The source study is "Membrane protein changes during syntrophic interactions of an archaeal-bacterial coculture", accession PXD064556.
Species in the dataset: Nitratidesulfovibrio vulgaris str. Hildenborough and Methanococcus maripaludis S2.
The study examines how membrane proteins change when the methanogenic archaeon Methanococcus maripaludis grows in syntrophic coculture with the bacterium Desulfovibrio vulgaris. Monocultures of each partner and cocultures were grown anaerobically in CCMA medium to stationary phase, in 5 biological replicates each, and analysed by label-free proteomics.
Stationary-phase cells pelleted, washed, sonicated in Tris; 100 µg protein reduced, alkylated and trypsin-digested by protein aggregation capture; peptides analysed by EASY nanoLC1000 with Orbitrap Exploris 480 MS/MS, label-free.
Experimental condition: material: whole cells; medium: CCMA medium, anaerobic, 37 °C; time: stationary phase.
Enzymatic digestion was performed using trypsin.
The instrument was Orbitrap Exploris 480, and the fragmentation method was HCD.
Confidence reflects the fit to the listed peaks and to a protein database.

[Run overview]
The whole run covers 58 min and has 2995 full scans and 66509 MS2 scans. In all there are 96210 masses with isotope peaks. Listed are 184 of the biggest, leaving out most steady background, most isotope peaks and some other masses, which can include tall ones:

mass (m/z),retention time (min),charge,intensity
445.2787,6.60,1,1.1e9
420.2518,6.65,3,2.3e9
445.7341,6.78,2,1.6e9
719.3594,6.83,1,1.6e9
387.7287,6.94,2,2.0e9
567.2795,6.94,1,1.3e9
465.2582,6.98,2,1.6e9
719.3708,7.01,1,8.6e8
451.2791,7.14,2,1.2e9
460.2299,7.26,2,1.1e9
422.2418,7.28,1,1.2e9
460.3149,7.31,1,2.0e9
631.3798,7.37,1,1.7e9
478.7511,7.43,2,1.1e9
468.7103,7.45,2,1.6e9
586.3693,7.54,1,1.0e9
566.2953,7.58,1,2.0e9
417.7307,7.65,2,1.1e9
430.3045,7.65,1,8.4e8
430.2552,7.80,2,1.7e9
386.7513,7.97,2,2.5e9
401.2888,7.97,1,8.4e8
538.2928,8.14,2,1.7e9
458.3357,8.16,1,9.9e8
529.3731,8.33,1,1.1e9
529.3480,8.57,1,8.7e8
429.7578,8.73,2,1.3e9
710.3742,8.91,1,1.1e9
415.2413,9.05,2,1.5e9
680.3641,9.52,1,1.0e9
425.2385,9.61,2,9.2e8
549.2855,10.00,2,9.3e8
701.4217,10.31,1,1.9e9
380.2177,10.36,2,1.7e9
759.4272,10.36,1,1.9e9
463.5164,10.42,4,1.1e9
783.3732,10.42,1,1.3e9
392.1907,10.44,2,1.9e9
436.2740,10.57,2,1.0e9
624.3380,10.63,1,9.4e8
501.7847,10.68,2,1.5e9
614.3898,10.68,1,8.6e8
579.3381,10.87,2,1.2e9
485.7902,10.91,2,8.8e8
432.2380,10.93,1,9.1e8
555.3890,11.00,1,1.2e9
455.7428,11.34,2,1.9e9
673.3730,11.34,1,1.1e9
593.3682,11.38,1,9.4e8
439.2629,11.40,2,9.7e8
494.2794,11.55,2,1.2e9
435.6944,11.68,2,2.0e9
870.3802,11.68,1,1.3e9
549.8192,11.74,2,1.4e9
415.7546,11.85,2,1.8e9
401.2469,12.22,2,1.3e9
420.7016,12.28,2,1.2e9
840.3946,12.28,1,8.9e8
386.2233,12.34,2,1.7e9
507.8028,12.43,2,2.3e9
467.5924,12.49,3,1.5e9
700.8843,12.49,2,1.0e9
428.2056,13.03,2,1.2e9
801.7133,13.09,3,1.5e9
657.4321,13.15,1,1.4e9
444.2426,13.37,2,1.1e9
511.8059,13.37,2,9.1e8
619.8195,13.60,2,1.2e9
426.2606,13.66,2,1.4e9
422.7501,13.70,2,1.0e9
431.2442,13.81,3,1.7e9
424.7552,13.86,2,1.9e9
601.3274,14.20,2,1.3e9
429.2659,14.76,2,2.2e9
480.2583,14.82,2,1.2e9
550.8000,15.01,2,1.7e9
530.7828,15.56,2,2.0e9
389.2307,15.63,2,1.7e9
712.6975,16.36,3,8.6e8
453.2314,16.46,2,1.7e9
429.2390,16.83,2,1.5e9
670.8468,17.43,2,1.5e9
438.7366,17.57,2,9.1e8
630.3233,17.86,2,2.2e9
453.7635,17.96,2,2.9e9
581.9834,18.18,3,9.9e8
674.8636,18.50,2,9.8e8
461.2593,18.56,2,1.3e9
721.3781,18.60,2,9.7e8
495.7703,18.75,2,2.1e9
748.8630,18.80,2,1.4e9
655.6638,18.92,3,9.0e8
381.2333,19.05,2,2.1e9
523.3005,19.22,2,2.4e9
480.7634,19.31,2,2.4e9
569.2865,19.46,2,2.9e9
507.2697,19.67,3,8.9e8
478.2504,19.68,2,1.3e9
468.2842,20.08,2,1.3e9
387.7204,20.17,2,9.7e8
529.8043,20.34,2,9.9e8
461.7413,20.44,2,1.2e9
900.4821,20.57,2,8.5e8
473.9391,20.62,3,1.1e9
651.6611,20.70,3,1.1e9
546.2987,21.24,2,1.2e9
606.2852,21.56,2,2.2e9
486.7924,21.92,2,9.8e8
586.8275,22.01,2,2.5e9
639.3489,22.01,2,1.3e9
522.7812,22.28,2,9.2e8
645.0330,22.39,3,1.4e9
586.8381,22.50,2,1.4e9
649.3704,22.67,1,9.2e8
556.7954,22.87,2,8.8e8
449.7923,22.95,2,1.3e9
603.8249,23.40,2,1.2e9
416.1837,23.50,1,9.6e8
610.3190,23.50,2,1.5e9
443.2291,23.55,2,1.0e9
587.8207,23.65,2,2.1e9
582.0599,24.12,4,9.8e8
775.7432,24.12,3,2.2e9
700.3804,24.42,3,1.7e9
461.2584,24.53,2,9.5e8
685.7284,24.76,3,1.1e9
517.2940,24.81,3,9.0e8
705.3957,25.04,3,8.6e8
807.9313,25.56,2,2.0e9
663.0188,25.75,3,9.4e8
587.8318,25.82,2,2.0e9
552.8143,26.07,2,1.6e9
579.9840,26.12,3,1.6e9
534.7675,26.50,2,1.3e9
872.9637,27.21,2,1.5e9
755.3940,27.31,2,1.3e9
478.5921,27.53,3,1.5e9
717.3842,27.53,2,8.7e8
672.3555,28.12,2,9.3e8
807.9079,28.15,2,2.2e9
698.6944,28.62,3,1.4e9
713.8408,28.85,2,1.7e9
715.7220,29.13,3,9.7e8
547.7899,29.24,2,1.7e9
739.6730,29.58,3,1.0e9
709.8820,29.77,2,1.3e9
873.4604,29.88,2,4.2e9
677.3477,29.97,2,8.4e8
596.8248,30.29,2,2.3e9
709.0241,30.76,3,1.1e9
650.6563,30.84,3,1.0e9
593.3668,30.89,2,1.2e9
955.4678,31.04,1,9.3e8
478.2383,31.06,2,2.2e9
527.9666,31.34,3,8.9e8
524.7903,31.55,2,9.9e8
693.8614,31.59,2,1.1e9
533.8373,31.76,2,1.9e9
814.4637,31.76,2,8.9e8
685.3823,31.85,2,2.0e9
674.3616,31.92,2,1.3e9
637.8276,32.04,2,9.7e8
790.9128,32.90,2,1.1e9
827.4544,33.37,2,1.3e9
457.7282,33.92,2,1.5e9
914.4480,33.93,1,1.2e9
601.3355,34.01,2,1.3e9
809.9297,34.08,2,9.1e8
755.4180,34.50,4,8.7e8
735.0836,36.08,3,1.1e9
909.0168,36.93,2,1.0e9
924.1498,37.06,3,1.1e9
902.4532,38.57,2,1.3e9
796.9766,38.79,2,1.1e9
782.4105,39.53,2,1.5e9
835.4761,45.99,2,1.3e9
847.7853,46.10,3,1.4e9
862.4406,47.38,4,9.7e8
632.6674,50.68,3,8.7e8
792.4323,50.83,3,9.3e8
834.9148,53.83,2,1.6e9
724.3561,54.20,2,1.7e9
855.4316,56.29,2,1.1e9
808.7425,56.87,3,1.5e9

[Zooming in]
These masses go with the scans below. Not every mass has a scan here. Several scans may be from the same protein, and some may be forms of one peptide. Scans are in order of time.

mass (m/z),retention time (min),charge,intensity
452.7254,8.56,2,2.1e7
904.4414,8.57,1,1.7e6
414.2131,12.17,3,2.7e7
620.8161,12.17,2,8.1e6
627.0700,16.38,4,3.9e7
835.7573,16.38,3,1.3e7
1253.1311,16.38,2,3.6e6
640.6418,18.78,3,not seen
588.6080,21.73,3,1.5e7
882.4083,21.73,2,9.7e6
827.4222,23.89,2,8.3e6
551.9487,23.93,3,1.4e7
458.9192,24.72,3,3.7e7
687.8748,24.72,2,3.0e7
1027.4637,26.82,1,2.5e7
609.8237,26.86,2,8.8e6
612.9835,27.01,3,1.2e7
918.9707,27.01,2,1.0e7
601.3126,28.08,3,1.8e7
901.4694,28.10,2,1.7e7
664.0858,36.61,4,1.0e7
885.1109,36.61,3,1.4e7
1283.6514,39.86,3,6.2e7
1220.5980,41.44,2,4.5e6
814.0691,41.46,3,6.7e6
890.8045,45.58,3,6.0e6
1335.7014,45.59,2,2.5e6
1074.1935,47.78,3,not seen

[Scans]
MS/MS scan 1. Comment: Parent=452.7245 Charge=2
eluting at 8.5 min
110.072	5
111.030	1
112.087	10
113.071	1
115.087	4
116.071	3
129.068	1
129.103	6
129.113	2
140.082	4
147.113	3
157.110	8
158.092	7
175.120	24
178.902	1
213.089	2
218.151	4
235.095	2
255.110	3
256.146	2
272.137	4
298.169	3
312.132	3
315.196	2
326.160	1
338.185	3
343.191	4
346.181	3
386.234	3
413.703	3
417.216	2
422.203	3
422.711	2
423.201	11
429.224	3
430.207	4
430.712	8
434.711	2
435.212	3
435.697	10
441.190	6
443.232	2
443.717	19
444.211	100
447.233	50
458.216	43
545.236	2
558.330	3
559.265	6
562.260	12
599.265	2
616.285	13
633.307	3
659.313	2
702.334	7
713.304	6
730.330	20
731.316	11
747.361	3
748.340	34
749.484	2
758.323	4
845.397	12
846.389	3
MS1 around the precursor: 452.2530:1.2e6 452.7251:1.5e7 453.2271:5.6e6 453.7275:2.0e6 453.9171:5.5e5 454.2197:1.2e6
Sequence: RWDTGNR, secure
Source protein: Peptidase, M16 family, putative (DVU_2379, Q729H2, Nitratidesulfovibrio vulgaris)
Assigned peaks:
y1+ +R	175.120
y3+ +GN	346.181
y4+ +T	447.233
y5+ +D	562.260
y6+ +W	748.340
b2+ +RW	343.191
b3+ +D	458.216
b4+ +T	559.265
b5+ +G	616.285
b6+ +N	730.330
y1-H2O+	157.110
y1-NH3+	158.092
y2-NH3+	272.137
y4-H2O+	429.224
y4-NH3+	430.207
y5-NH3+	545.236
y6-NH3+	731.316
b2-NH3+	326.160
b3-NH3+	441.190
b5-NH3+	599.265
b6-NH3+	713.304
a1+	129.113
a2+	315.196
a6+	702.334
precursor-H2O++	443.717
precursor-NH3++	444.211
Imm-R-NH3	112.087

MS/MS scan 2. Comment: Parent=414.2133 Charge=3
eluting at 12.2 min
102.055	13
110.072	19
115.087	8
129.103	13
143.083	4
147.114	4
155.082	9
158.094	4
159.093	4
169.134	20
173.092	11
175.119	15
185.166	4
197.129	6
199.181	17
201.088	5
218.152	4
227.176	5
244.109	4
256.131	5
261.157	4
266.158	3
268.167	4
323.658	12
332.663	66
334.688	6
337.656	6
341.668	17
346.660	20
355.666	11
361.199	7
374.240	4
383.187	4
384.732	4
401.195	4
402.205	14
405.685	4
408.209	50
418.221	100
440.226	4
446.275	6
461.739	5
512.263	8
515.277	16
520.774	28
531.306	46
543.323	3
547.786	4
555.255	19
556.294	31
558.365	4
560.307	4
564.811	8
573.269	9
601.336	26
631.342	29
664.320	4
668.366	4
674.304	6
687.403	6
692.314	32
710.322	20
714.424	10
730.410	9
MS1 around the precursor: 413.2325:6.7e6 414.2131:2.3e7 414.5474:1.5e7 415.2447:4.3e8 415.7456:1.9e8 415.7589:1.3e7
Sequence: EATRDHLGWR, secure
Source protein: Peptidase, M16 family, putative (DVU_2379, Q729H2, Nitratidesulfovibrio vulgaris)
Assigned peaks:
y1+ +R	175.119
y2+ +W	361.199
y3+ +G	418.221
y4+ +L	531.306
y4++	266.158
y5+ +H	668.366
y5++	334.688
y8++ +TRD	520.774
y9++ +A	556.294
b2+ +EA	201.088
b5+ +TRD	573.269
b6+ +H	710.322
b6++	355.666
y1-NH3+	158.094
y3-NH3+	401.195
y7-NH3++	461.739
y8-NH3++	512.263
y9-NH3++	547.786
b4-H2O+	440.226
b5-H2O+	555.255
b6-H2O+	692.314
b6-H2O++	346.660
a1+	102.055
a2+	173.092
precursor-H2O+++	408.209
internal-GW	244.109
Imm-H	110.072
Imm-W	159.093

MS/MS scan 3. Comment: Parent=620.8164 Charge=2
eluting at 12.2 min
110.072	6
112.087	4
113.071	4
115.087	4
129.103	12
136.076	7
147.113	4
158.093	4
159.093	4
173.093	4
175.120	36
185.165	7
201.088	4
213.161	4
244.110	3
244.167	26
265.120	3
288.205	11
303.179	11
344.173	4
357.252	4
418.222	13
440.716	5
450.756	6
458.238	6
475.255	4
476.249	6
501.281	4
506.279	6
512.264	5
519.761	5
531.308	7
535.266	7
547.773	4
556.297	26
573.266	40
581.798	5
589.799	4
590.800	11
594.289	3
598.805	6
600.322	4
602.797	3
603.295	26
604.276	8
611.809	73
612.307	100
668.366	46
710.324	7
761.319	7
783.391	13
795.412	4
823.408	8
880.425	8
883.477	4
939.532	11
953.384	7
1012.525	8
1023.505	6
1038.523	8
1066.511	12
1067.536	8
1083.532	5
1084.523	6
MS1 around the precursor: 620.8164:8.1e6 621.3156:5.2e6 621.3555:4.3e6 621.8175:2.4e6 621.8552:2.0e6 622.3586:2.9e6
The same neutral mass as scan 2, in a different charge state and at about the same time. The peaks in common include that scan's b2+, b5+, b6+, y1+, y3+, y4+, y5+ and y9++.
Sequence: EATRDHLGWR, secure
Source protein: Peptidase, M16 family, putative (DVU_2379, Q729H2, Nitratidesulfovibrio vulgaris)
Assigned peaks:
y1+ +R	175.120
y3+ +GW	418.222
y4+ +L	531.308
y5+ +H	668.366
y6+ +D	783.391
y9++ +ATR	556.297
b2+ +EA	201.088
b4+ +TR	458.238
b5+ +D	573.266
b6+ +H	710.324
b7+ +L	823.408
b8+ +G	880.425
b8++	440.716
b9+ +W	1066.511
y1-NH3+	158.093
y2-NH3+	344.173
y8-NH3++	512.264
a2+	173.093
a7+	795.412
a9+	1038.523
precursor-H2O++	611.809
precursor-NH3++	612.307
internal-GW	244.110
Imm-H	110.072
Imm-R-NH3	112.087
Imm-W	159.093

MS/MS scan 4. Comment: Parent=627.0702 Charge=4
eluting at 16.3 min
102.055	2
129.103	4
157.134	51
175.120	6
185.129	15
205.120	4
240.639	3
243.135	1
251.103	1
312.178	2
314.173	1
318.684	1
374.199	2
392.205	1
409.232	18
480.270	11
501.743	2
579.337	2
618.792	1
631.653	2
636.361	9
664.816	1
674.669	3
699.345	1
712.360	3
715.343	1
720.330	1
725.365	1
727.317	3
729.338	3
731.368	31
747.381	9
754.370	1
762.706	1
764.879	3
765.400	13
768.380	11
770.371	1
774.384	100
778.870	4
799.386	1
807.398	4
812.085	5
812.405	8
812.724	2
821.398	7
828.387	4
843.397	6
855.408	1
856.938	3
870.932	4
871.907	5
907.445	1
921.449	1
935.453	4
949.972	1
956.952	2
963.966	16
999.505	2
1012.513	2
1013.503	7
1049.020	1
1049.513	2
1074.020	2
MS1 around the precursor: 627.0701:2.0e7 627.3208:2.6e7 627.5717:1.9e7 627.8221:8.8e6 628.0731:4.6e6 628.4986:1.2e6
Sequence: AIEGLEAGRDERENTVEGVAPHR, secure
Source protein: Peptidase, M16 family, putative (DVU_2379, Q729H2, Nitratidesulfovibrio vulgaris)
Assigned peaks:
y1+ +R	175.120
y2+ +H	312.178
y3+ +P	409.232
y3++	205.120
y4+ +A	480.270
y4++	240.639
y5+ +V	579.337
y6+ +G	636.361
y6++	318.684
y7+ +E	765.400
y13++	747.381
y17+++	631.653
y18+++ +E	674.669
y19+++ +L	712.360
y20+++ +G	731.368
y21+++ +E	774.384
y22+++ +I	812.085
b2+ +AI	185.129
b3+ +E	314.173
b10+	1012.513
b15++	821.398
b16++ +V	870.932
b17++ +E	935.453
b18++ +G	963.966
b19++ +V	1013.503
b20++ +A	1049.020
y3-NH3+	392.205
y7-H2O++	374.199
a2+	157.134
internal-IE	243.135
Imm-E	102.055
b20++ 13C	1049.513

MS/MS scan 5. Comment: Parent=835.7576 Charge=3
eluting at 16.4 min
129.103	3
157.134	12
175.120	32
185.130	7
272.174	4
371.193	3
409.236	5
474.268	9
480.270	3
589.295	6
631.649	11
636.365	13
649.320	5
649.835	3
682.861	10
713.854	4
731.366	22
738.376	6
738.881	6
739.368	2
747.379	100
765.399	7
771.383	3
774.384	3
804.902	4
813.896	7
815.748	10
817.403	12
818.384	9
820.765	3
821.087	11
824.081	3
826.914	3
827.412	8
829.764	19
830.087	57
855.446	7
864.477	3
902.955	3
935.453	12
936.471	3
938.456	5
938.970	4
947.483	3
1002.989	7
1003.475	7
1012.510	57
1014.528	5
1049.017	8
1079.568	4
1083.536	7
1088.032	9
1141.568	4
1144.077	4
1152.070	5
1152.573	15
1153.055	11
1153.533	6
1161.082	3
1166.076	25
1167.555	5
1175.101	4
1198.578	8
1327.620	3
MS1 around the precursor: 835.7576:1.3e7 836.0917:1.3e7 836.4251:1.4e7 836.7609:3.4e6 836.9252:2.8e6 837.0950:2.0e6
The same neutral mass as scan 4, at another charge and at about the same time. Shared peaks include scan 4's y1+, y3+, y4+, y6+, y7+, y13++, y20+++ and y21+++.
Sequence: AIEGLEAGRDERENTVEGVAPHR, secure
Source protein: Peptidase, M16 family, putative (DVU_2379, Q729H2, Nitratidesulfovibrio vulgaris)
Assigned peaks:
y1+ +R	175.120
y3+ +PH	409.236
y4+ +A	480.270
y6+ +GV	636.365
y7+ +E	765.399
y8+ +V	864.477
y10+ +NT	1079.568
y12++ +RE	682.861
y13++ +E	747.379
y14++ +D	804.902
y20+++	731.366
y21++ +E	1161.082
y21+++	774.384
b2+ +AI	185.130
b4+ +EG	371.193
b10+	1012.510
b11+ +E	1141.568
b12++ +R	649.320
b13++ +E	713.854
b17++	935.453
b20++ +GVA	1049.017
b22++ +PH	1166.076
y9-H2O++	474.268
y13-H2O++	738.376
y13-NH3++	738.881
y16-NH3++	902.955
y17-NH3++	938.456
y18-NH3++	1002.989
y20-NH3++	1088.032
y21-H2O++	1152.070
y21-NH3++	1152.573
a2+	157.134
precursor-H2O+++	829.764
precursor-NH3+++	830.087

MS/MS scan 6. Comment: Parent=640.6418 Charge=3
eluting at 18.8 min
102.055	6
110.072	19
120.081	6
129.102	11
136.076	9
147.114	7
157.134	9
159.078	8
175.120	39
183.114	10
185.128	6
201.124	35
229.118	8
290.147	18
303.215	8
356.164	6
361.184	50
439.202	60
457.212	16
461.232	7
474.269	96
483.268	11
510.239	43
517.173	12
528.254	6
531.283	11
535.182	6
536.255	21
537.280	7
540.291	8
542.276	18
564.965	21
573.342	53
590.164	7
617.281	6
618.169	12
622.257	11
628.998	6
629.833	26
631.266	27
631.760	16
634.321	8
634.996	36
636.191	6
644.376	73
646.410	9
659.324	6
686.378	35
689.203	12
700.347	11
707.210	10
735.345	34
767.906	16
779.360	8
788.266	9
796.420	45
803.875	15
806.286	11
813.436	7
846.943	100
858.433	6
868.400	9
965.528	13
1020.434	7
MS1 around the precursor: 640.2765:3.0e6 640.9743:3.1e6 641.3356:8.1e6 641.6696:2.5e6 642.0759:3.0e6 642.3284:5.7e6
Sequence: ALEHGFTQDEFENARR, probable
Source protein: Peptidase, M16 family, putative (DVU_2379, Q729H2, Nitratidesulfovibrio vulgaris)
Assigned peaks:
y1+ +R	175.120
y7++	461.232
y12++	735.345
y13++ +H	803.875
y13+++	536.255
y14++ +E	868.400
b2+ +AL	185.128
a2+	157.134
Imm-E	102.055
Imm-H	110.072
Imm-F	120.081

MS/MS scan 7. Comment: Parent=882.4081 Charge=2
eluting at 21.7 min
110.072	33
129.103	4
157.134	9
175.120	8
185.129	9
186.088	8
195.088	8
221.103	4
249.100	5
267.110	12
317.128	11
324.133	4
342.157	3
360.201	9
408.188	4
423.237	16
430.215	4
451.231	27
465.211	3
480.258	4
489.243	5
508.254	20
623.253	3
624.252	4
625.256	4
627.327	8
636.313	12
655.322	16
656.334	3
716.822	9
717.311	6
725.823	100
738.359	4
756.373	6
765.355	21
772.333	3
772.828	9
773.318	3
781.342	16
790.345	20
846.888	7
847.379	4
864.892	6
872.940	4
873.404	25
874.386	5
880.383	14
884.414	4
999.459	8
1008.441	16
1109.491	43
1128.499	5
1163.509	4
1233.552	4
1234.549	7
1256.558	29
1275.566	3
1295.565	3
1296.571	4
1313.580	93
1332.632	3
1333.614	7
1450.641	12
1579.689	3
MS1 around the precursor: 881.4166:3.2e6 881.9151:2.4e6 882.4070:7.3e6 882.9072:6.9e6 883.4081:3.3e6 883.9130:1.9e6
Compared with scan 6, the neutral mass is about 156.10 Da lighter. Recurring here: that scan's b2+ and y1+. Shifted by that mass, divided by the ion's charge: that scan's y13++ to 725.823 (y12++ here), y14++ to 790.345 (y13++ here).
Sequence: ALEHGFTQDEFENAR, secure
Source protein: Peptidase, M16 family, putative (DVU_2379, Q729H2, Nitratidesulfovibrio vulgaris)
Assigned peaks:
y1+ +R	175.120
y3+ +NA	360.201
y4+ +E	489.243
y5+ +F	636.313
y6+ +E	765.355
y7+ +D	880.383
y8+ +Q	1008.441
y9+ +T	1109.491
y10+ +F	1256.558
y11+ +G	1313.580
y12+ +H	1450.641
y12++	725.823
y13+ +E	1579.689
y13++	790.345
y14++ +L	846.888
b2+ +AL	185.129
b4+ +EH	451.231
b5+ +G	508.254
b6+ +F	655.322
b7+ +T	756.373
b9+ +QD	999.459
b10+ +E	1128.499
b11+ +F	1275.566
y11-H2O+	1295.565
y12-H2O++	716.822
y12-NH3++	717.311
y13-H2O++	781.342
b7-H2O+	738.359
a2+	157.134
a4+	423.237
a5+	480.258
a6+	627.327
precursor-H2O++	873.404
internal-NA	186.088
internal-HG	195.088
internal-EH-H2O	249.100
internal-EH	267.110
internal-EHG	324.133
internal-HGF	342.157
Imm-H	110.072
y11-H2O+ 13C	1296.571

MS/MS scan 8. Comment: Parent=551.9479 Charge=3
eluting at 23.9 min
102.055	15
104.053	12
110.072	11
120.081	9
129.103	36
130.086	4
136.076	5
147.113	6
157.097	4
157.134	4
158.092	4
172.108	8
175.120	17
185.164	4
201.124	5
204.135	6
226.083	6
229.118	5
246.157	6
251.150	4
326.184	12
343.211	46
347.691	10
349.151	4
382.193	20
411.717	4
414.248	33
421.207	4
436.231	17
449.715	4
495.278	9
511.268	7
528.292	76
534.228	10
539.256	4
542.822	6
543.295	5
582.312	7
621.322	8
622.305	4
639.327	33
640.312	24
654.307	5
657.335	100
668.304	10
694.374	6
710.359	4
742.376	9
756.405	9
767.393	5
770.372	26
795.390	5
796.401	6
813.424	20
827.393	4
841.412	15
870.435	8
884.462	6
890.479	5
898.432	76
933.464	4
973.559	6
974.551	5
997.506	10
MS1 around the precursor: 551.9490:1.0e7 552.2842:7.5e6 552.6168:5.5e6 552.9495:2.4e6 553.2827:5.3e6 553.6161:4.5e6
Sequence: MLHLSGMAGVENAPAR, secure
Source protein: Peptidase, M16 family, putative (DVU_2379, Q729H2, Nitratidesulfovibrio vulgaris)
Assigned peaks:
y1+ +R	175.120
y2+ +A	246.157
y3+ +P	343.211
y3++	172.108
y4+ +A	414.248
y5+ +N	528.292
y6+ +E	657.335
y7+ +V	756.405
y8+ +G	813.424
y9+ +A	884.462
b3+ +MLH	382.193
b4+ +L	495.278
b5+ +S	582.312
b6+ +G	639.327
b7+ +M	770.372
b8+ +A	841.412
b8++	421.207
b9+ +G	898.432
b9++	449.715
b10+ +V	997.506
y1-NH3+	158.092
y3-NH3+	326.184
y5-NH3+	511.268
y6-NH3+	640.312
y8-NH3+	796.401
b6-H2O+	621.322
a7+	742.376
a9+	870.435
internal-GV-CO	129.103
internal-GV	157.097
internal-LS	201.124
internal-VE	229.118
internal-LH	251.150
Imm-E	102.055
Imm-M	104.053
Imm-H	110.072

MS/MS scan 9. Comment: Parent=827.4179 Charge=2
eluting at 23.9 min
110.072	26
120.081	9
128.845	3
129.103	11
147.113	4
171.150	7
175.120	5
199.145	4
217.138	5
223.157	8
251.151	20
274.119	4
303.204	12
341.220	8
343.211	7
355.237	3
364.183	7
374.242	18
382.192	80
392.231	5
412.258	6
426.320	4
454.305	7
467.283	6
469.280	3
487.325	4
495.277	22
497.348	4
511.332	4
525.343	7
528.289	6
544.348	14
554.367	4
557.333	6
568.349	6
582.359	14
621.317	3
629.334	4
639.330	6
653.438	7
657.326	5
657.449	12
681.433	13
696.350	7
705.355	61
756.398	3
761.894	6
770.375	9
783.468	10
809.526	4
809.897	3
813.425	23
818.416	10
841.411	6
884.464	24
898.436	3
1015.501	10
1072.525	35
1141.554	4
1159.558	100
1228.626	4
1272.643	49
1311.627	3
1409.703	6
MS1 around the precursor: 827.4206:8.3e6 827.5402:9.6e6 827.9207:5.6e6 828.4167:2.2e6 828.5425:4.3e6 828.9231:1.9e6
Same neutral mass as scan 8, in a different charge state and at about the same time. Recurring here: scan 8's b8+, b9+, y1+, y3+, y5+, y7+, y8+ and y9+.
Sequence: MLHLSGMAGVENAPAR, secure
Source protein: Peptidase, M16 family, putative (DVU_2379, Q729H2, Nitratidesulfovibrio vulgaris)
Assigned peaks:
y1+ +R	175.120
y3+ +PA	343.211
y5+ +NA	528.289
y7+ +VE	756.398
y8+ +G	813.425
y9+ +A	884.464
y10+ +M	1015.501
y11+ +G	1072.525
y12+ +S	1159.558
y13+ +L	1272.643
y14+ +H	1409.703
y14++	705.355
y15++ +L	761.894
b3+ +MLH	382.192
b4+ +L	495.277
b6+ +SG	639.330
b7+ +M	770.375
b8+ +A	841.411
b9+ +G	898.436
b13+	1311.627
y12-H2O+	1141.554
y14-H2O++	696.350
b3-H2O+	364.183
b6-H2O+	621.317
a2+	217.138
a4+	467.283
precursor-H2O++	818.416
internal-LH-CO	223.157
internal-LH	251.151
Imm-H	110.072

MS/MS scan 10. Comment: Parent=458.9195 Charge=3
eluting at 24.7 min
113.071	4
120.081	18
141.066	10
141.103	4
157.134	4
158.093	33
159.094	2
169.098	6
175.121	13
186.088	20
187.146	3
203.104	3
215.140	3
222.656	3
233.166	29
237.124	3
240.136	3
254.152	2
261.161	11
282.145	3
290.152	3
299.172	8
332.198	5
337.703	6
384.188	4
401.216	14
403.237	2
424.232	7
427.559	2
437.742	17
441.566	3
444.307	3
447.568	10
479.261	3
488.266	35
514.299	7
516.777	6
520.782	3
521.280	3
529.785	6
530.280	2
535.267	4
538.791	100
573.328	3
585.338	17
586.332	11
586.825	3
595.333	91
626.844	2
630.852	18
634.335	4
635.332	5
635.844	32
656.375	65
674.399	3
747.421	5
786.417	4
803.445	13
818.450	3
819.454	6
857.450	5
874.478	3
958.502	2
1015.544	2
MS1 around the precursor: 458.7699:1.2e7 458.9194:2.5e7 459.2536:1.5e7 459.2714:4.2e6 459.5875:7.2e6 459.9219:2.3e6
Sequence: NALTTAETELRR, secure
Source protein: Peptidase, M16 family, putative (DVU_2379, Q729H2, Nitratidesulfovibrio vulgaris)
Assigned peaks:
y1+ +R	175.121
y3+ +LR	444.307
y3++	222.656
y5+ +TE	674.399
y5++	337.703
y6+ +E	803.445
y7+ +A	874.478
y7++	437.742
y8++ +T	488.266
y9++ +T	538.791
y10++ +L	595.333
y11++ +A	630.852
b2+ +NA	186.088
b3+ +L	299.172
y6-NH3+	786.417
y7-NH3+	857.450
y8-NH3+	958.502
y8-H2O++	479.261
y9-H2O++	529.785
y9-NH3++	530.280
y10-H2O++	586.332
y10-NH3++	586.825
b3-NH3+	282.145
a2+	158.093
internal-LT-CO	187.146
internal-TT	203.104
internal-LT	215.140
Likely co-fragmented peptide: LFAAIPER (2+), giving b2+ 261.161, b3+ 332.198, y3+ 401.216, b4+ 403.237, y4+ 514.299, y5+ 585.338, y6+ 656.375

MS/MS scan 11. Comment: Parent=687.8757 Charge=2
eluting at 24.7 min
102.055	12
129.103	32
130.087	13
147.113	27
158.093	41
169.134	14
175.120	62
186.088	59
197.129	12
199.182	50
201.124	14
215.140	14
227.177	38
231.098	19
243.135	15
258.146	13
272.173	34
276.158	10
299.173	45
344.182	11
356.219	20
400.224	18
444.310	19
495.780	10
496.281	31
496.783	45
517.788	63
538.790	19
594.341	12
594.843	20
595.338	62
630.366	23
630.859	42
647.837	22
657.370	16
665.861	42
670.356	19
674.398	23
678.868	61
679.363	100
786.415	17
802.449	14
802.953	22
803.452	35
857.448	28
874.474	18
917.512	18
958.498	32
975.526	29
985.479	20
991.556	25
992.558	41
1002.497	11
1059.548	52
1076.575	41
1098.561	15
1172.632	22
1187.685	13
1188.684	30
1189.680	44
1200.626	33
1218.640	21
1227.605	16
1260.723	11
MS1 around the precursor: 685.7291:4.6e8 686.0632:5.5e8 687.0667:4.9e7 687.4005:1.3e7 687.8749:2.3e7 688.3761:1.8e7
Same neutral mass as scan 10, at another charge and at about the same time. Shared peaks include scan 10's b3+, y1+, y3+, y5+, y7+, y9++, y10++ and y11++.
Sequence: NALTTAETELRR, secure
Source protein: Peptidase, M16 family, putative (DVU_2379, Q729H2, Nitratidesulfovibrio vulgaris)
Assigned peaks:
y1+ +R	175.120
y3+ +LR	444.310
y5+ +TE	674.398
y7+ +AE	874.474
y8+ +T	975.526
y9+ +T	1076.575
y9++	538.790
y10++ +L	595.338
y11++ +A	630.859
b2+ +NA	186.088
b3+ +L	299.173
b4+ +T	400.224
b11+	1200.626
y5-NH3+	657.370
y6-NH3+	786.415
y7-NH3+	857.448
y8-NH3+	958.498
y9-NH3+	1059.548
y10-NH3+	1172.632
a2+	158.093
precursor-H2O++	678.868
precursor-NH3++	679.363
internal-LT-H2O	197.129
internal-LT	215.140
internal-ET	231.098
internal-EL	243.135
internal-TEL	344.182
Imm-E	102.055

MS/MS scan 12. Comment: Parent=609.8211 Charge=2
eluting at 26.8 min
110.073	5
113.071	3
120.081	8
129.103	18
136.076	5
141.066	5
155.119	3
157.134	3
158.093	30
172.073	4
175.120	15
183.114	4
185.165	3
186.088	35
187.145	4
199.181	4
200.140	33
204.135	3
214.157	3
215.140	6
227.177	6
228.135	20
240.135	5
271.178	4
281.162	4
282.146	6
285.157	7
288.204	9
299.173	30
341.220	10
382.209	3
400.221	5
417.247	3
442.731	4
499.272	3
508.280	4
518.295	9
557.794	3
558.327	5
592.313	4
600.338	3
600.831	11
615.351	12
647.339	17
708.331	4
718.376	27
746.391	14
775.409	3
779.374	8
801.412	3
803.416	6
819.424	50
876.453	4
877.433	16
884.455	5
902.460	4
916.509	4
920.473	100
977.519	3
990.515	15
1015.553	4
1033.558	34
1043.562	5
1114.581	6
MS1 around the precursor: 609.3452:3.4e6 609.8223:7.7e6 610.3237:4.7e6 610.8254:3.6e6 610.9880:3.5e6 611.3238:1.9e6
Against scan 10, the neutral mass is about 156.11 Da lighter. Shared peaks include scan 10's b2+, b3+ and y1+. Moved by the same mass: scan 10's y3+ to 288.204 (y2+ here), y5+ to 518.295 (y4+ here), y6+ to 647.339 (y5+ here), y7+ to 718.376 (y6+ here).
Sequence: NALTTAETELR, secure
Source protein: Peptidase, M16 family, putative (DVU_2379, Q729H2, Nitratidesulfovibrio vulgaris)
Assigned peaks:
y1+ +R	175.120
y2+ +L	288.204
y3+ +E	417.247
y4+ +T	518.295
y5+ +E	647.339
y6+ +A	718.376
y7+ +T	819.424
y8+ +T	920.473
y9+ +L	1033.558
b2+ +NA	186.088
b3+ +L	299.173
b4+ +T	400.221
y7-H2O+	801.412
y8-H2O+	902.460
y9-H2O+	1015.553
y9-H2O++	508.280
b3-H2O+	281.162
b3-NH3+	282.146
b4-H2O+	382.209
a2+	158.093
a3+	271.178
internal-LT-CO	187.145
internal-LT	215.140

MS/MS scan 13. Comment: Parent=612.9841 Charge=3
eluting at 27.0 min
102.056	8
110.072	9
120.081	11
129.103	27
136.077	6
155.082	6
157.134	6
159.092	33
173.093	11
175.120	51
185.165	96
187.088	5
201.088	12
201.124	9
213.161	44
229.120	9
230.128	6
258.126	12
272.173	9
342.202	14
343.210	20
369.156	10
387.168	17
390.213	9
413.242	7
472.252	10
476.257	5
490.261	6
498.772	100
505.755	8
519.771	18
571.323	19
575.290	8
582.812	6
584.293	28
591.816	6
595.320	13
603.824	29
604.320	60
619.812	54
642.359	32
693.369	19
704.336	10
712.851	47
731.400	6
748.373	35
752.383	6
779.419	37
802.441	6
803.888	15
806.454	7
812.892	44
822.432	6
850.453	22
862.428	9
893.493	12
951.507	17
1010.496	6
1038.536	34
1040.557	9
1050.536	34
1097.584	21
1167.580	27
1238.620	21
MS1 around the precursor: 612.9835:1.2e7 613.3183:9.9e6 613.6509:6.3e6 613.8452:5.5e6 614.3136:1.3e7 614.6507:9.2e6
Sequence: LVEAWAESTAHAVEAPR, secure
Source protein: Peptidase, M16 family, putative (DVU_2379, Q729H2, Nitratidesulfovibrio vulgaris)
Assigned peaks:
y1+ +R	175.120
y2+ +P	272.173
y3+ +A	343.210
y4+ +E	472.252
y5+ +V	571.323
y6+ +A	642.359
y7+ +H	779.419
y7++	390.213
y8+ +A	850.453
y9+ +T	951.507
y9++	476.257
y10+ +S	1038.536
y10++	519.771
y11+ +E	1167.580
y11++	584.293
y12+ +A	1238.620
y12++	619.812
y13++ +W	712.851
y14++ +A	748.373
y15++ +E	812.892
y16++ +V	862.428
b2+ +LV	213.161
b3+ +E	342.202
b4+ +A	413.242
y11-H2O++	575.290
y13-NH3++	704.336
y15-H2O++	803.888
a2+	185.165
internal-TA-H2O	155.082
internal-TA	173.093
internal-EA	201.088
internal-VE-CO	201.124
internal-VE	229.120
internal-AW-CO	230.128
internal-AW	258.126
internal-EAW-H2O	369.156
internal-EAW	387.168
Imm-E	102.056
Imm-H	110.072
Imm-W	159.092

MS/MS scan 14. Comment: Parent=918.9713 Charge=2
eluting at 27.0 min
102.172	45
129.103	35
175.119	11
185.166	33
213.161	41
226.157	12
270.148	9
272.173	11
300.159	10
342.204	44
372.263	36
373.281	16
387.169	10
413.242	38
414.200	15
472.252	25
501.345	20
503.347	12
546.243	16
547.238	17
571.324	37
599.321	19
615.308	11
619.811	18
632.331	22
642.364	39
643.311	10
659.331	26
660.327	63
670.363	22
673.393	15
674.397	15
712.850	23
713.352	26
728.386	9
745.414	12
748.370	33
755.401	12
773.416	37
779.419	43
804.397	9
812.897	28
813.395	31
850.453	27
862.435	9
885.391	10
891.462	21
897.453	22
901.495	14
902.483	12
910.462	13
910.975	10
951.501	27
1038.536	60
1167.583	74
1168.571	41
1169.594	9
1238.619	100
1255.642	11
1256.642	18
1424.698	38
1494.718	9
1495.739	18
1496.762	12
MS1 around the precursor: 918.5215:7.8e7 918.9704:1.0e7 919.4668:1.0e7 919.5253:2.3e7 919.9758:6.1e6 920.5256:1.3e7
Same neutral mass as scan 13, at another charge and at about the same time. The peaks in common include that scan's y10+, y11+, y12+, y12++, y13++, y14++, y15++ and y16++.
Sequence: LVEAWAESTAHAVEAPR, secure
Source protein: Peptidase, M16 family, putative (DVU_2379, Q729H2, Nitratidesulfovibrio vulgaris)
Assigned peaks:
y1+ +R	175.119
y2+ +P	272.173
y4+ +EA	472.252
y5+ +V	571.324
y6+ +A	642.364
y7+ +H	779.419
y8+ +A	850.453
y9+ +T	951.501
y10+ +S	1038.536
y11+ +E	1167.583
y12+ +A	1238.619
y12++	619.811
y13+ +W	1424.698
y13++	712.850
y14+ +A	1495.739
y14++	748.370
y15++ +E	812.897
y16++ +V	862.435
b2+ +LV	213.161
b3+ +E	342.204
b4+ +A	413.242
b5+ +W	599.321
b6+ +A	670.363
b14+	1494.718
a2+	185.166
precursor-NH3++	910.462
internal-VEA	300.159
internal-EAW	387.169
y13++ 13C	713.352
y15++ 13C	813.395

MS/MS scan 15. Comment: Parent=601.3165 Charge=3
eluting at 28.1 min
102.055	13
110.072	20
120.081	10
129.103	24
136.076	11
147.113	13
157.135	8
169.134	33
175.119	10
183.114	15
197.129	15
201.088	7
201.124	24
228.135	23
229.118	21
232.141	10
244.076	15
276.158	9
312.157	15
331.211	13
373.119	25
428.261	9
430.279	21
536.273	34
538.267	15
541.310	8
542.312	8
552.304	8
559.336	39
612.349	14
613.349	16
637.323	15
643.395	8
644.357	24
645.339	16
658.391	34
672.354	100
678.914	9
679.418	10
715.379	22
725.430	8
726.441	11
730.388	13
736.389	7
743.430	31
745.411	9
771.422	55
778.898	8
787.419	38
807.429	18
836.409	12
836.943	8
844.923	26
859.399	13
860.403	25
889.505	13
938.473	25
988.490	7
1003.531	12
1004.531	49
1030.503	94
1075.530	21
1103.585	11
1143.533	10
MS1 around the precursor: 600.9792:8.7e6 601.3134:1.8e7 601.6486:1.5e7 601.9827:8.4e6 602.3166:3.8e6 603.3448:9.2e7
Sequence: LDNGLTLHMAVTPYEK, secure
Source protein: Peptidase, M16 family, putative (DVU_2379, Q729H2, Nitratidesulfovibrio vulgaris)
Assigned peaks:
y1+ +K	147.113
y2+ +E	276.158
y4+ +PY	536.273
y5+ +T	637.323
y6+ +V	736.389
y7+ +A	807.429
y8+ +M	938.473
y9+ +H	1075.530
y9++	538.267
y11++ +TL	645.339
y13++ +GL	730.388
y14++ +N	787.419
y15++ +D	844.923
b2+ +LD	229.118
y1-H2O+	129.103
y14-NH3++	778.898
y15-NH3++	836.409
a2+	201.124
Imm-E	102.055
Imm-H	110.072
Imm-Y	136.076

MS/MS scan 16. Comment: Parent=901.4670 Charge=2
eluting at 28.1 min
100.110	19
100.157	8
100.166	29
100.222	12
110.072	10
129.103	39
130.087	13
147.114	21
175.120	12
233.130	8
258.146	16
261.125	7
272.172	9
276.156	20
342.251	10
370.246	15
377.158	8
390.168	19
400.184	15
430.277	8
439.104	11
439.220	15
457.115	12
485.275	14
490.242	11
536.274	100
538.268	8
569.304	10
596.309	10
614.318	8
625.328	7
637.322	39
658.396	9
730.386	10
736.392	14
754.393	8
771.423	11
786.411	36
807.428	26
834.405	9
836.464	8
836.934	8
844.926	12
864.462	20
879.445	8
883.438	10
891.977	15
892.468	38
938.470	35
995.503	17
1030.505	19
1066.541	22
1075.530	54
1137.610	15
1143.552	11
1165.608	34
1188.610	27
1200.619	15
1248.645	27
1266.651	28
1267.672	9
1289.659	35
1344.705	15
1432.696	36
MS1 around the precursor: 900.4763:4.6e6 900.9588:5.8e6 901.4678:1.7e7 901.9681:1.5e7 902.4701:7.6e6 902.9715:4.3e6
The same neutral mass as scan 15, in a different charge state and at about the same time. Shared peaks include scan 15's y5+, y6+, y7+, y8+, y9+, y9++, y13++ and y15++.
Sequence: LDNGLTLHMAVTPYEK, secure
Source protein: Peptidase, M16 family, putative (DVU_2379, Q729H2, Nitratidesulfovibrio vulgaris)
Assigned peaks:
y1+ +K	147.114
y2+ +E	276.156
y3+ +Y	439.220
y4+ +P	536.274
y5+ +T	637.322
y6+ +V	736.392
y7+ +A	807.428
y8+ +M	938.470
y9+ +H	1075.530
y9++	538.268
y10+ +L	1188.610
y11+ +T	1289.659
y13++ +GL	730.386
y15++ +DN	844.926
b4+	400.184
b6+ +LT	614.318
b8+ +LH	864.462
b9+ +M	995.503
b10+ +A	1066.541
b11+ +V	1165.608
b12+ +T	1266.651
y1-H2O+	129.103
y1-NH3+	130.087
y2-H2O+	258.146
b6-H2O+	596.309
b12-H2O+	1248.645
a8+	836.464
a11+	1137.610
precursor-H2O++	892.468
internal-PY-CO	233.130
internal-PY	261.125
internal-PYE	390.168
Imm-H	110.072

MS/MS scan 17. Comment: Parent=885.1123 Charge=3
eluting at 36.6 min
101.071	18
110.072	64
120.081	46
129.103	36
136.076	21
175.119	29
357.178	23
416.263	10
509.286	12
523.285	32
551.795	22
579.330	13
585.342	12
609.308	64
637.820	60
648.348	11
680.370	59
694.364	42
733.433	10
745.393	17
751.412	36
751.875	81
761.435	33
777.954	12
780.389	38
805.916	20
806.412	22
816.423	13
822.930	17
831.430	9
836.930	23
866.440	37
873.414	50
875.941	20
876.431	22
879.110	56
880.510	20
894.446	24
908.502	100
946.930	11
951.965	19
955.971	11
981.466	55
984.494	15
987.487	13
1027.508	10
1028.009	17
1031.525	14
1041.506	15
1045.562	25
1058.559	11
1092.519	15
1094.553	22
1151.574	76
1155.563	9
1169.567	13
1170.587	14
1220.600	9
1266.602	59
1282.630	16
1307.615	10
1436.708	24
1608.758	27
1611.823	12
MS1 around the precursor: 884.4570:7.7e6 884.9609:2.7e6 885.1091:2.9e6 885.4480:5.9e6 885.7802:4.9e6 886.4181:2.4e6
Sequence: GRFSLSLFHGDGLDGLDDATYAVAR, secure
Source protein: Peptidase, M16 family, putative (DVU_2379, Q729H2, Nitratidesulfovibrio vulgaris)
Assigned peaks:
y1+ +R	175.119
y4+ +AVA	416.263
y5+ +Y	579.330
y6+ +T	680.370
y7+ +A	751.412
y8+ +D	866.440
y9+ +D	981.466
y10+ +L	1094.553
y11+ +G	1151.574
y12+ +D	1266.602
y14+ +GL	1436.708
y16+ +GD	1608.758
y17++ +H	873.414
y23++	1220.600
b6+	648.348
b7+ +L	761.435
b8+ +F	908.502
b9+ +H	1045.562
b9++	523.285
b10++ +G	551.795
b11++ +D	609.308
b12++ +G	637.820
b13++ +L	694.364
b14++ +D	751.875
b15++ +G	780.389
b16++ +L	836.930
b17++ +D	894.446
b18++ +D	951.965
a8+	880.510
precursor-H2O+++	879.110
Imm-H	110.072
Imm-F	120.081
Imm-Y	136.076

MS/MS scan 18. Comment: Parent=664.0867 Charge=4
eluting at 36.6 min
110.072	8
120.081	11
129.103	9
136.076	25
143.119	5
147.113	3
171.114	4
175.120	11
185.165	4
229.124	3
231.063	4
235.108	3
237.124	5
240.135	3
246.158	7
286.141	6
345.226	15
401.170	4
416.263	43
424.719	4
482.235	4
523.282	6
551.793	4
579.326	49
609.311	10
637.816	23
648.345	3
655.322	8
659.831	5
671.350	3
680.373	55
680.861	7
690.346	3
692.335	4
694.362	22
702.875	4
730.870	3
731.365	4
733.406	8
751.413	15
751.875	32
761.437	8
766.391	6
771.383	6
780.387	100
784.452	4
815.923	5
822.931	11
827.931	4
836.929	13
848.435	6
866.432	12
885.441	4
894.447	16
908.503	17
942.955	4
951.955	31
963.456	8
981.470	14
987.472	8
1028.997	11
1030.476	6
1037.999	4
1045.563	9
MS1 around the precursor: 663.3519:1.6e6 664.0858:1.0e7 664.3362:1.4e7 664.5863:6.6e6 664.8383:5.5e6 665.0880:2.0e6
The same neutral mass as scan 17, in a different charge state and at about the same time. The peaks in common include scan 17's b18++, y1+, y4+, y5+, y6+, y7+, y8+ and y9+.
Sequence: GRFSLSLFHGDGLDGLDDATYAVAR, secure
Source protein: Peptidase, M16 family, putative (DVU_2379, Q729H2, Nitratidesulfovibrio vulgaris)
Assigned peaks:
y1+ +R	175.120
y2+ +A	246.158
y3+ +V	345.226
y4+ +A	416.263
y5+ +Y	579.326
y6+ +T	680.373
y7+ +A	751.413
y8+ +D	866.432
y9+ +D	981.470
y13++	690.346
b6+	648.345
b7+ +L	761.437
b8+ +F	908.503
b9+ +H	1045.563
b9++	523.282
b10++ +G	551.793
b11++ +D	609.311
b12++ +G	637.816
b13++ +L	694.362
b14++ +D	751.875
b15++ +G	780.387
b16++ +L	836.929
b17++ +D	894.447
b18++ +D	951.955
b19++ +A	987.472
b20++ +T	1037.999
b20+++	692.335
y7-H2O+	733.406
y8-H2O+	848.435
y8-H2O++	424.719
y9-H2O+	963.456
y9-H2O++	482.235
b15-H2O++	771.383
b16-H2O++	827.931
b17-H2O++	885.441
b18-H2O++	942.955
b20-H2O++	1028.997
precursor-NH3++++	659.831
internal-GL-CO	143.119
internal-GL	171.114
internal-DD	231.063
internal-FS	235.108
internal-DGL	286.141
internal-DGLD	401.170
Imm-H	110.072
Imm-F	120.081
Imm-Y	136.076

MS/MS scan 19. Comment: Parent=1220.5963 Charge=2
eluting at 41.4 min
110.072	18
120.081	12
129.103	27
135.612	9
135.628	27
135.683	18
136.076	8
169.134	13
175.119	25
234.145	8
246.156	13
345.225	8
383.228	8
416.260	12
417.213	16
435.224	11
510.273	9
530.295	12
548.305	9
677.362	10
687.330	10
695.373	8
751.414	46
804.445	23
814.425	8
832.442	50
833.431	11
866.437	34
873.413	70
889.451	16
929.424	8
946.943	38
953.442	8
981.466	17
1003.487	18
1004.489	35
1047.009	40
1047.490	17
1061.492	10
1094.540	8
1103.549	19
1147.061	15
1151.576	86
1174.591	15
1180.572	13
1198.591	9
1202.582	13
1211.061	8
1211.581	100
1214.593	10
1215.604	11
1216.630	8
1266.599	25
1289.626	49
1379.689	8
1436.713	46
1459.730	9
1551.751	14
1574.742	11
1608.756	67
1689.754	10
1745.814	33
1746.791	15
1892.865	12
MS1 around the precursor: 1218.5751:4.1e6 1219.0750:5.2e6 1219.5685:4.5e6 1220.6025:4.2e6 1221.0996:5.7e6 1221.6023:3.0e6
Relative to scan 17, the neutral mass is about 213.14 Da lighter. The peaks in common include that scan's y8+, y9+, y10+, y11+, y12+, y14+, y16+ and y17++. Moved by the same mass: that scan's b7+ to 548.305 (b5+ here), b8+ to 695.373 (b6+ here), b9+ to 832.442 (b7+ here).
Sequence: FSLSLFHGDGLDGLDDATYAVAR, secure
Source protein: Peptidase, M16 family, putative (DVU_2379, Q729H2, Nitratidesulfovibrio vulgaris)
Assigned peaks:
y1+ +R	175.119
y2+ +A	246.156
y3+ +V	345.225
y4+ +A	416.260
y7+ +ATY	751.414
y8+ +D	866.437
y9+ +D	981.466
y10+ +L	1094.540
y11+ +G	1151.576
y12+ +D	1266.599
y13+ +L	1379.689
y14+ +G	1436.713
y15+ +D	1551.751
y16+ +G	1608.756
y17+ +H	1745.814
y17++	873.413
y18+ +F	1892.865
y18++	946.943
y19++ +L	1003.487
y20++ +S	1047.009
y21++ +L	1103.549
y22++ +S	1147.061
b4+	435.224
b5+ +L	548.305
b6+ +F	695.373
b7+ +H	832.442
b8+ +G	889.451
b9+ +D	1004.489
b10+ +G	1061.492
b11+ +L	1174.591
b12+ +D	1289.626
b14+ +GL	1459.730
b15+ +D	1574.742
b16+ +D	1689.754
b4-H2O+	417.213
b5-H2O+	530.295
b6-H2O+	677.362
b7-H2O+	814.425
a7+	804.445
precursor-H2O++	1211.581
Imm-H	110.072
Imm-F	120.081
Imm-Y	136.076

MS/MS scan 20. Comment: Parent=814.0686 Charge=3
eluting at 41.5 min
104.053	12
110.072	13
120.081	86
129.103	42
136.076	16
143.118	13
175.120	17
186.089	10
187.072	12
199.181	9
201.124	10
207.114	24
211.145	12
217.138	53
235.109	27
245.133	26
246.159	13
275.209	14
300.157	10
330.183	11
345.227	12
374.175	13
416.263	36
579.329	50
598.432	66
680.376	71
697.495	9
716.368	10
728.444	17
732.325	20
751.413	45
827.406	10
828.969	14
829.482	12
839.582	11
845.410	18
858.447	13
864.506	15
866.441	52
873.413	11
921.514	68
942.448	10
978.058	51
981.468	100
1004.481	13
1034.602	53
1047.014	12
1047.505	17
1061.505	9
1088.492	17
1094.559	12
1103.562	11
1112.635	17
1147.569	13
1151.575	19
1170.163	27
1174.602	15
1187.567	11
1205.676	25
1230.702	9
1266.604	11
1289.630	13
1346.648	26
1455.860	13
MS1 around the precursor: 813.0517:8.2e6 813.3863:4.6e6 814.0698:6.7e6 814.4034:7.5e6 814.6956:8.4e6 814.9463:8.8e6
The same neutral mass as scan 19, at another charge and at about the same time. The peaks in common include scan 19's y7+, y8+, y9+, y10+, y11+, y12+, y17++ and y20++.
Sequence: FSLSLFHGDGLDGLDDATYAVAR, secure
Source protein: Peptidase, M16 family, putative (DVU_2379, Q729H2, Nitratidesulfovibrio vulgaris)
Assigned peaks:
y1+ +R	175.120
y2+ +A	246.159
y3+ +V	345.227
y4+ +A	416.263
y5+ +Y	579.329
y6+ +T	680.376
y7+ +A	751.413
y8+ +D	866.441
y9+ +D	981.468
y10+ +L	1094.559
y11+ +G	1151.575
y12+ +D	1266.604
y17++	873.413
y20++ +SLF	1047.014
b2+ +FS	235.109
b9+	1004.481
b10+ +G	1061.505
b11+ +L	1174.602
b12+ +D	1289.630
b13+ +G	1346.648
b3-H2O+	330.183
a2+	207.114
internal-DA	187.072
internal-SL	201.124
Imm-H	110.072
Imm-F	120.081
Imm-Y	136.076
Likely co-fragmented peptide: MLETAGEIADGVLINASNPKDFEAAVPLIKK (4+), giving b2+ 245.133, y2+ 275.209, b3+ 374.175, y5+ 598.432, b7+ 732.325, y8+ 839.582, b8+ 845.410, b12+ 1187.567, y13+ 1455.860

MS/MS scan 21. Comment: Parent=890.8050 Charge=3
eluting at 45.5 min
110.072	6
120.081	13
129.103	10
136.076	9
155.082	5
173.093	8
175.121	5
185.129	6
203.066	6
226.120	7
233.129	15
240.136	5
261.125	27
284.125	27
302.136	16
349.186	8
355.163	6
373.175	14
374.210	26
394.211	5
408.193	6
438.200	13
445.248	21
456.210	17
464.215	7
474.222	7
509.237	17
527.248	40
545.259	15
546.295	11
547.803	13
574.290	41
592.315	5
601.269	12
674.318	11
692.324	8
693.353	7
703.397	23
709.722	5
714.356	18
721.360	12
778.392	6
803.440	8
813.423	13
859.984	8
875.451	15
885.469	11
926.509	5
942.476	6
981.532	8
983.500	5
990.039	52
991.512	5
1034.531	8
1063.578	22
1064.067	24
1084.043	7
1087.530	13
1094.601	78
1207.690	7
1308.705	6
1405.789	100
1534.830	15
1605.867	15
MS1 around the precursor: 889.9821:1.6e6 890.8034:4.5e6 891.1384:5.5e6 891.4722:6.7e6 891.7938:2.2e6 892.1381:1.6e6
Sequence: DSVATAFPYLAEPTLPALVLHDSSR, secure
Source protein: Peptidase, M16 family, putative (DVU_2379, Q729H2, Nitratidesulfovibrio vulgaris)
Assigned peaks:
y1+ +R	175.121
y3+ +SS	349.186
y4+ +D	464.215
y5+ +H	601.269
y6+ +L	714.356
y7+ +V	813.423
y8+ +L	926.509
y10+ +PA	1094.601
y10++	547.803
y11+ +L	1207.690
y13+ +PT	1405.789
y13++	703.397
y14+ +E	1534.830
y15+ +A	1605.867
y15++	803.440
y16++ +L	859.984
y18++ +PY	990.039
y19++ +F	1063.578
b2+ +DS	203.066
b3+ +V	302.136
b4+ +A	373.175
b5+ +T	474.222
b6+ +A	545.259
b7+ +F	692.324
y18-NH3++	981.532
b3-H2O+	284.125
b4-H2O+	355.163
b5-H2O+	456.210
b6-H2O+	527.248
b7-H2O+	674.318
internal-AT-H2O	155.082
internal-AT	173.093
internal-LA	185.129
internal-PY-CO	233.129
internal-PY	261.125
internal-PYL	374.210
internal-FPY	408.193
internal-PYLA	445.248
internal-PYLAE	574.290
Imm-H	110.072
Imm-F	120.081
Imm-Y	136.076

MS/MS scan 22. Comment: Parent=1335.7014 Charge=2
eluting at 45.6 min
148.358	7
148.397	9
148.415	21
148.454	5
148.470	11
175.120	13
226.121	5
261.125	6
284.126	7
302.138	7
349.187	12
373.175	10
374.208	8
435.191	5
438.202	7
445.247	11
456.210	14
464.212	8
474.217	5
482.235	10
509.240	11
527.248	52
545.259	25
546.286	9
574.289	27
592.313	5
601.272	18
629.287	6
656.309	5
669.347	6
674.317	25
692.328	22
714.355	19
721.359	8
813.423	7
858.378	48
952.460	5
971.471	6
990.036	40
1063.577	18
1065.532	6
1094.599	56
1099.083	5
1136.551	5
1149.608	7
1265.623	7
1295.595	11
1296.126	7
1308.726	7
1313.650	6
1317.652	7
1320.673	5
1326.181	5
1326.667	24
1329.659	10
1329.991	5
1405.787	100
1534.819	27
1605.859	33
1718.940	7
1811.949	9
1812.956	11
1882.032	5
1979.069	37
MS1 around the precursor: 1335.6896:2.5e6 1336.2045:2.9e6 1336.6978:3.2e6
The same neutral mass as scan 21, in a different charge state and at about the same time. The peaks in common include scan 21's y6+, y7+, y10+, y13+, y14+, y15+, y18++ and y19++.
Sequence: DSVATAFPYLAEPTLPALVLHDSSR, secure
Source protein: Peptidase, M16 family, putative (DVU_2379, Q729H2, Nitratidesulfovibrio vulgaris)
Assigned peaks:
y1+ +R	175.120
y3+ +SS	349.187
y4+ +D	464.212
y5+ +H	601.272
y6+ +L	714.355
y7+ +V	813.423
y10+ +PAL	1094.599
y12+ +TL	1308.726
y13+ +P	1405.787
y14+ +E	1534.819
y15+ +A	1605.859
y16+ +L	1718.940
y17+ +Y	1882.032
y18+ +P	1979.069
y18++	990.036
y19++ +F	1063.577
y20++ +A	1099.083
y21++ +T	1149.608
b3+ +DSV	302.138
b4+ +A	373.175
b5+ +T	474.217
b6+ +A	545.259
b7+ +F	692.328
b9+ +PY	952.460
b10+ +L	1065.532
b11+ +A	1136.551
b12+ +E	1265.623
b3-H2O+	284.126
b5-H2O+	456.210
b6-H2O+	527.248
b7-H2O+	674.317
precursor-H2O++	1326.667
internal-PY	261.125
internal-PYL	374.208
internal-PYLA	445.247
internal-PYLAE	574.289

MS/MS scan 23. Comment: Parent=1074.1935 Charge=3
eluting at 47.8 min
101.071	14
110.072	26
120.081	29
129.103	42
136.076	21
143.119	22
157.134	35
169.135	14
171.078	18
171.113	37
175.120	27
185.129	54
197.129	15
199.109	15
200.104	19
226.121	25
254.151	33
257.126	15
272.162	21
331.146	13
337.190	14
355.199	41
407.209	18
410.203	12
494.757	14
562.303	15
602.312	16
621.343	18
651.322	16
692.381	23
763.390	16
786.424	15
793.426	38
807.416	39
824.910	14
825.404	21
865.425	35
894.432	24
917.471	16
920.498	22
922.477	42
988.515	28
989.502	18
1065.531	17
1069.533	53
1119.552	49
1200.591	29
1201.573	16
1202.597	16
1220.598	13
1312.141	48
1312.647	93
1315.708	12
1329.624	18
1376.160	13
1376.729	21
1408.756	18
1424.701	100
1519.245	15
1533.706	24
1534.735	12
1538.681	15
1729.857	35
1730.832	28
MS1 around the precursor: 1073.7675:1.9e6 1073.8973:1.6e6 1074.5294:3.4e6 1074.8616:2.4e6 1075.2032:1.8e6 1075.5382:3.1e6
Sequence: LASTPGAPVLGGHMAMPVGFEMFETATITMR, probable
Source protein: Peptidase, M16 family, putative (DVU_2379, Q729H2, Nitratidesulfovibrio vulgaris)
Assigned peaks:
y1+ +R	175.120
y3+ +TM	407.209
y5+ +TI	621.343
y6+ +A	692.381
y7+ +T	793.426
y8+ +E	922.477
y9+ +F	1069.533
y10+ +M	1200.591
y11+ +E	1329.624
y13+ +GF	1533.706
y15+ +PV	1729.857
y15++	865.425
y24++	1312.141
y26++ +GA	1376.160
y27++ +P	1424.701
b2+ +LA	185.129
b3+ +S	272.162
b3-H2O+	254.151
b4-H2O+	355.199
a2+	157.134
internal-LG-CO	143.119
internal-PV-CO	169.135
internal-LG	171.113
internal-PV	197.129
internal-TP	199.109
internal-PGA	226.121
Imm-H	110.072
Imm-F	120.081
y24++ 13C	1312.647

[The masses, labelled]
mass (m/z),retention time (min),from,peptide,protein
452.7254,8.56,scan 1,RWDTGNR,"Peptidase, M16 family, putative (Q729H2)"
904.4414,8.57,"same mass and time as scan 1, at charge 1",RWDTGNR,"Peptidase, M16 family, putative (Q729H2)"
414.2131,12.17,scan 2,EATRDHLGWR,"Peptidase, M16 family, putative (Q729H2)"
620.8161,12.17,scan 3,EATRDHLGWR,"Peptidase, M16 family, putative (Q729H2)"
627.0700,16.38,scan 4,AIEGLEAGRDERENTVEGVAPHR,"Peptidase, M16 family, putative (Q729H2)"
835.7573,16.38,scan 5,AIEGLEAGRDERENTVEGVAPHR,"Peptidase, M16 family, putative (Q729H2)"
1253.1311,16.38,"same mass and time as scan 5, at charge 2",AIEGLEAGRDERENTVEGVAPHR,"Peptidase, M16 family, putative (Q729H2)"
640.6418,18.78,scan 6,ALEHGFTQDEFENARR,"Peptidase, M16 family, putative (Q729H2)"
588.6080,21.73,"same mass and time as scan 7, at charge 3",ALEHGFTQDEFENAR,"Peptidase, M16 family, putative (Q729H2)"
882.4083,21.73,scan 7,ALEHGFTQDEFENAR,"Peptidase, M16 family, putative (Q729H2)"
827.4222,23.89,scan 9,MLHLSGMAGVENAPAR,"Peptidase, M16 family, putative (Q729H2)"
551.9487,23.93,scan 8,MLHLSGMAGVENAPAR,"Peptidase, M16 family, putative (Q729H2)"
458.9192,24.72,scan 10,NALTTAETELRR,"Peptidase, M16 family, putative (Q729H2)"
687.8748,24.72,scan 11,NALTTAETELRR,"Peptidase, M16 family, putative (Q729H2)"
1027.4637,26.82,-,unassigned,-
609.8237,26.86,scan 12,NALTTAETELR,"Peptidase, M16 family, putative (Q729H2)"
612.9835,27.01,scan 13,LVEAWAESTAHAVEAPR,"Peptidase, M16 family, putative (Q729H2)"
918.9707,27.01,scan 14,LVEAWAESTAHAVEAPR,"Peptidase, M16 family, putative (Q729H2)"
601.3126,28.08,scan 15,LDNGLTLHMAVTPYEK,"Peptidase, M16 family, putative (Q729H2)"
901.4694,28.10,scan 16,LDNGLTLHMAVTPYEK,"Peptidase, M16 family, putative (Q729H2)"
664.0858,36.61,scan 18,GRFSLSLFHGDGLDGLDDATYAVAR,"Peptidase, M16 family, putative (Q729H2)"
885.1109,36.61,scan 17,GRFSLSLFHGDGLDGLDDATYAVAR,"Peptidase, M16 family, putative (Q729H2)"
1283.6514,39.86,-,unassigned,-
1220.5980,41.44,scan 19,FSLSLFHGDGLDGLDDATYAVAR,"Peptidase, M16 family, putative (Q729H2)"
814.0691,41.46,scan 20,FSLSLFHGDGLDGLDDATYAVAR,"Peptidase, M16 family, putative (Q729H2)"
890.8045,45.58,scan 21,DSVATAFPYLAEPTLPALVLHDSSR,"Peptidase, M16 family, putative (Q729H2)"
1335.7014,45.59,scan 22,DSVATAFPYLAEPTLPALVLHDSSR,"Peptidase, M16 family, putative (Q729H2)"
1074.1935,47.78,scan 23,LASTPGAPVLGGHMAMPVGFEMFETATITMR,"Peptidase, M16 family, putative (Q729H2)"

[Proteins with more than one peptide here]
- Scans 1, 2, 3, 4, 5, 6, 7, 8, 9, 10, 11, 12, 13, 14, 15, 16, 17, 18, 19, 20, 21, 22 and 23: 14 peptides of Peptidase, M16 family, putative (DVU_2379, Q729H2, Nitratidesulfovibrio vulgaris). These scans cover residues 359-389, 397-424, 488-552, 565-605, 622-631 and 679-701 of its 1005 residues.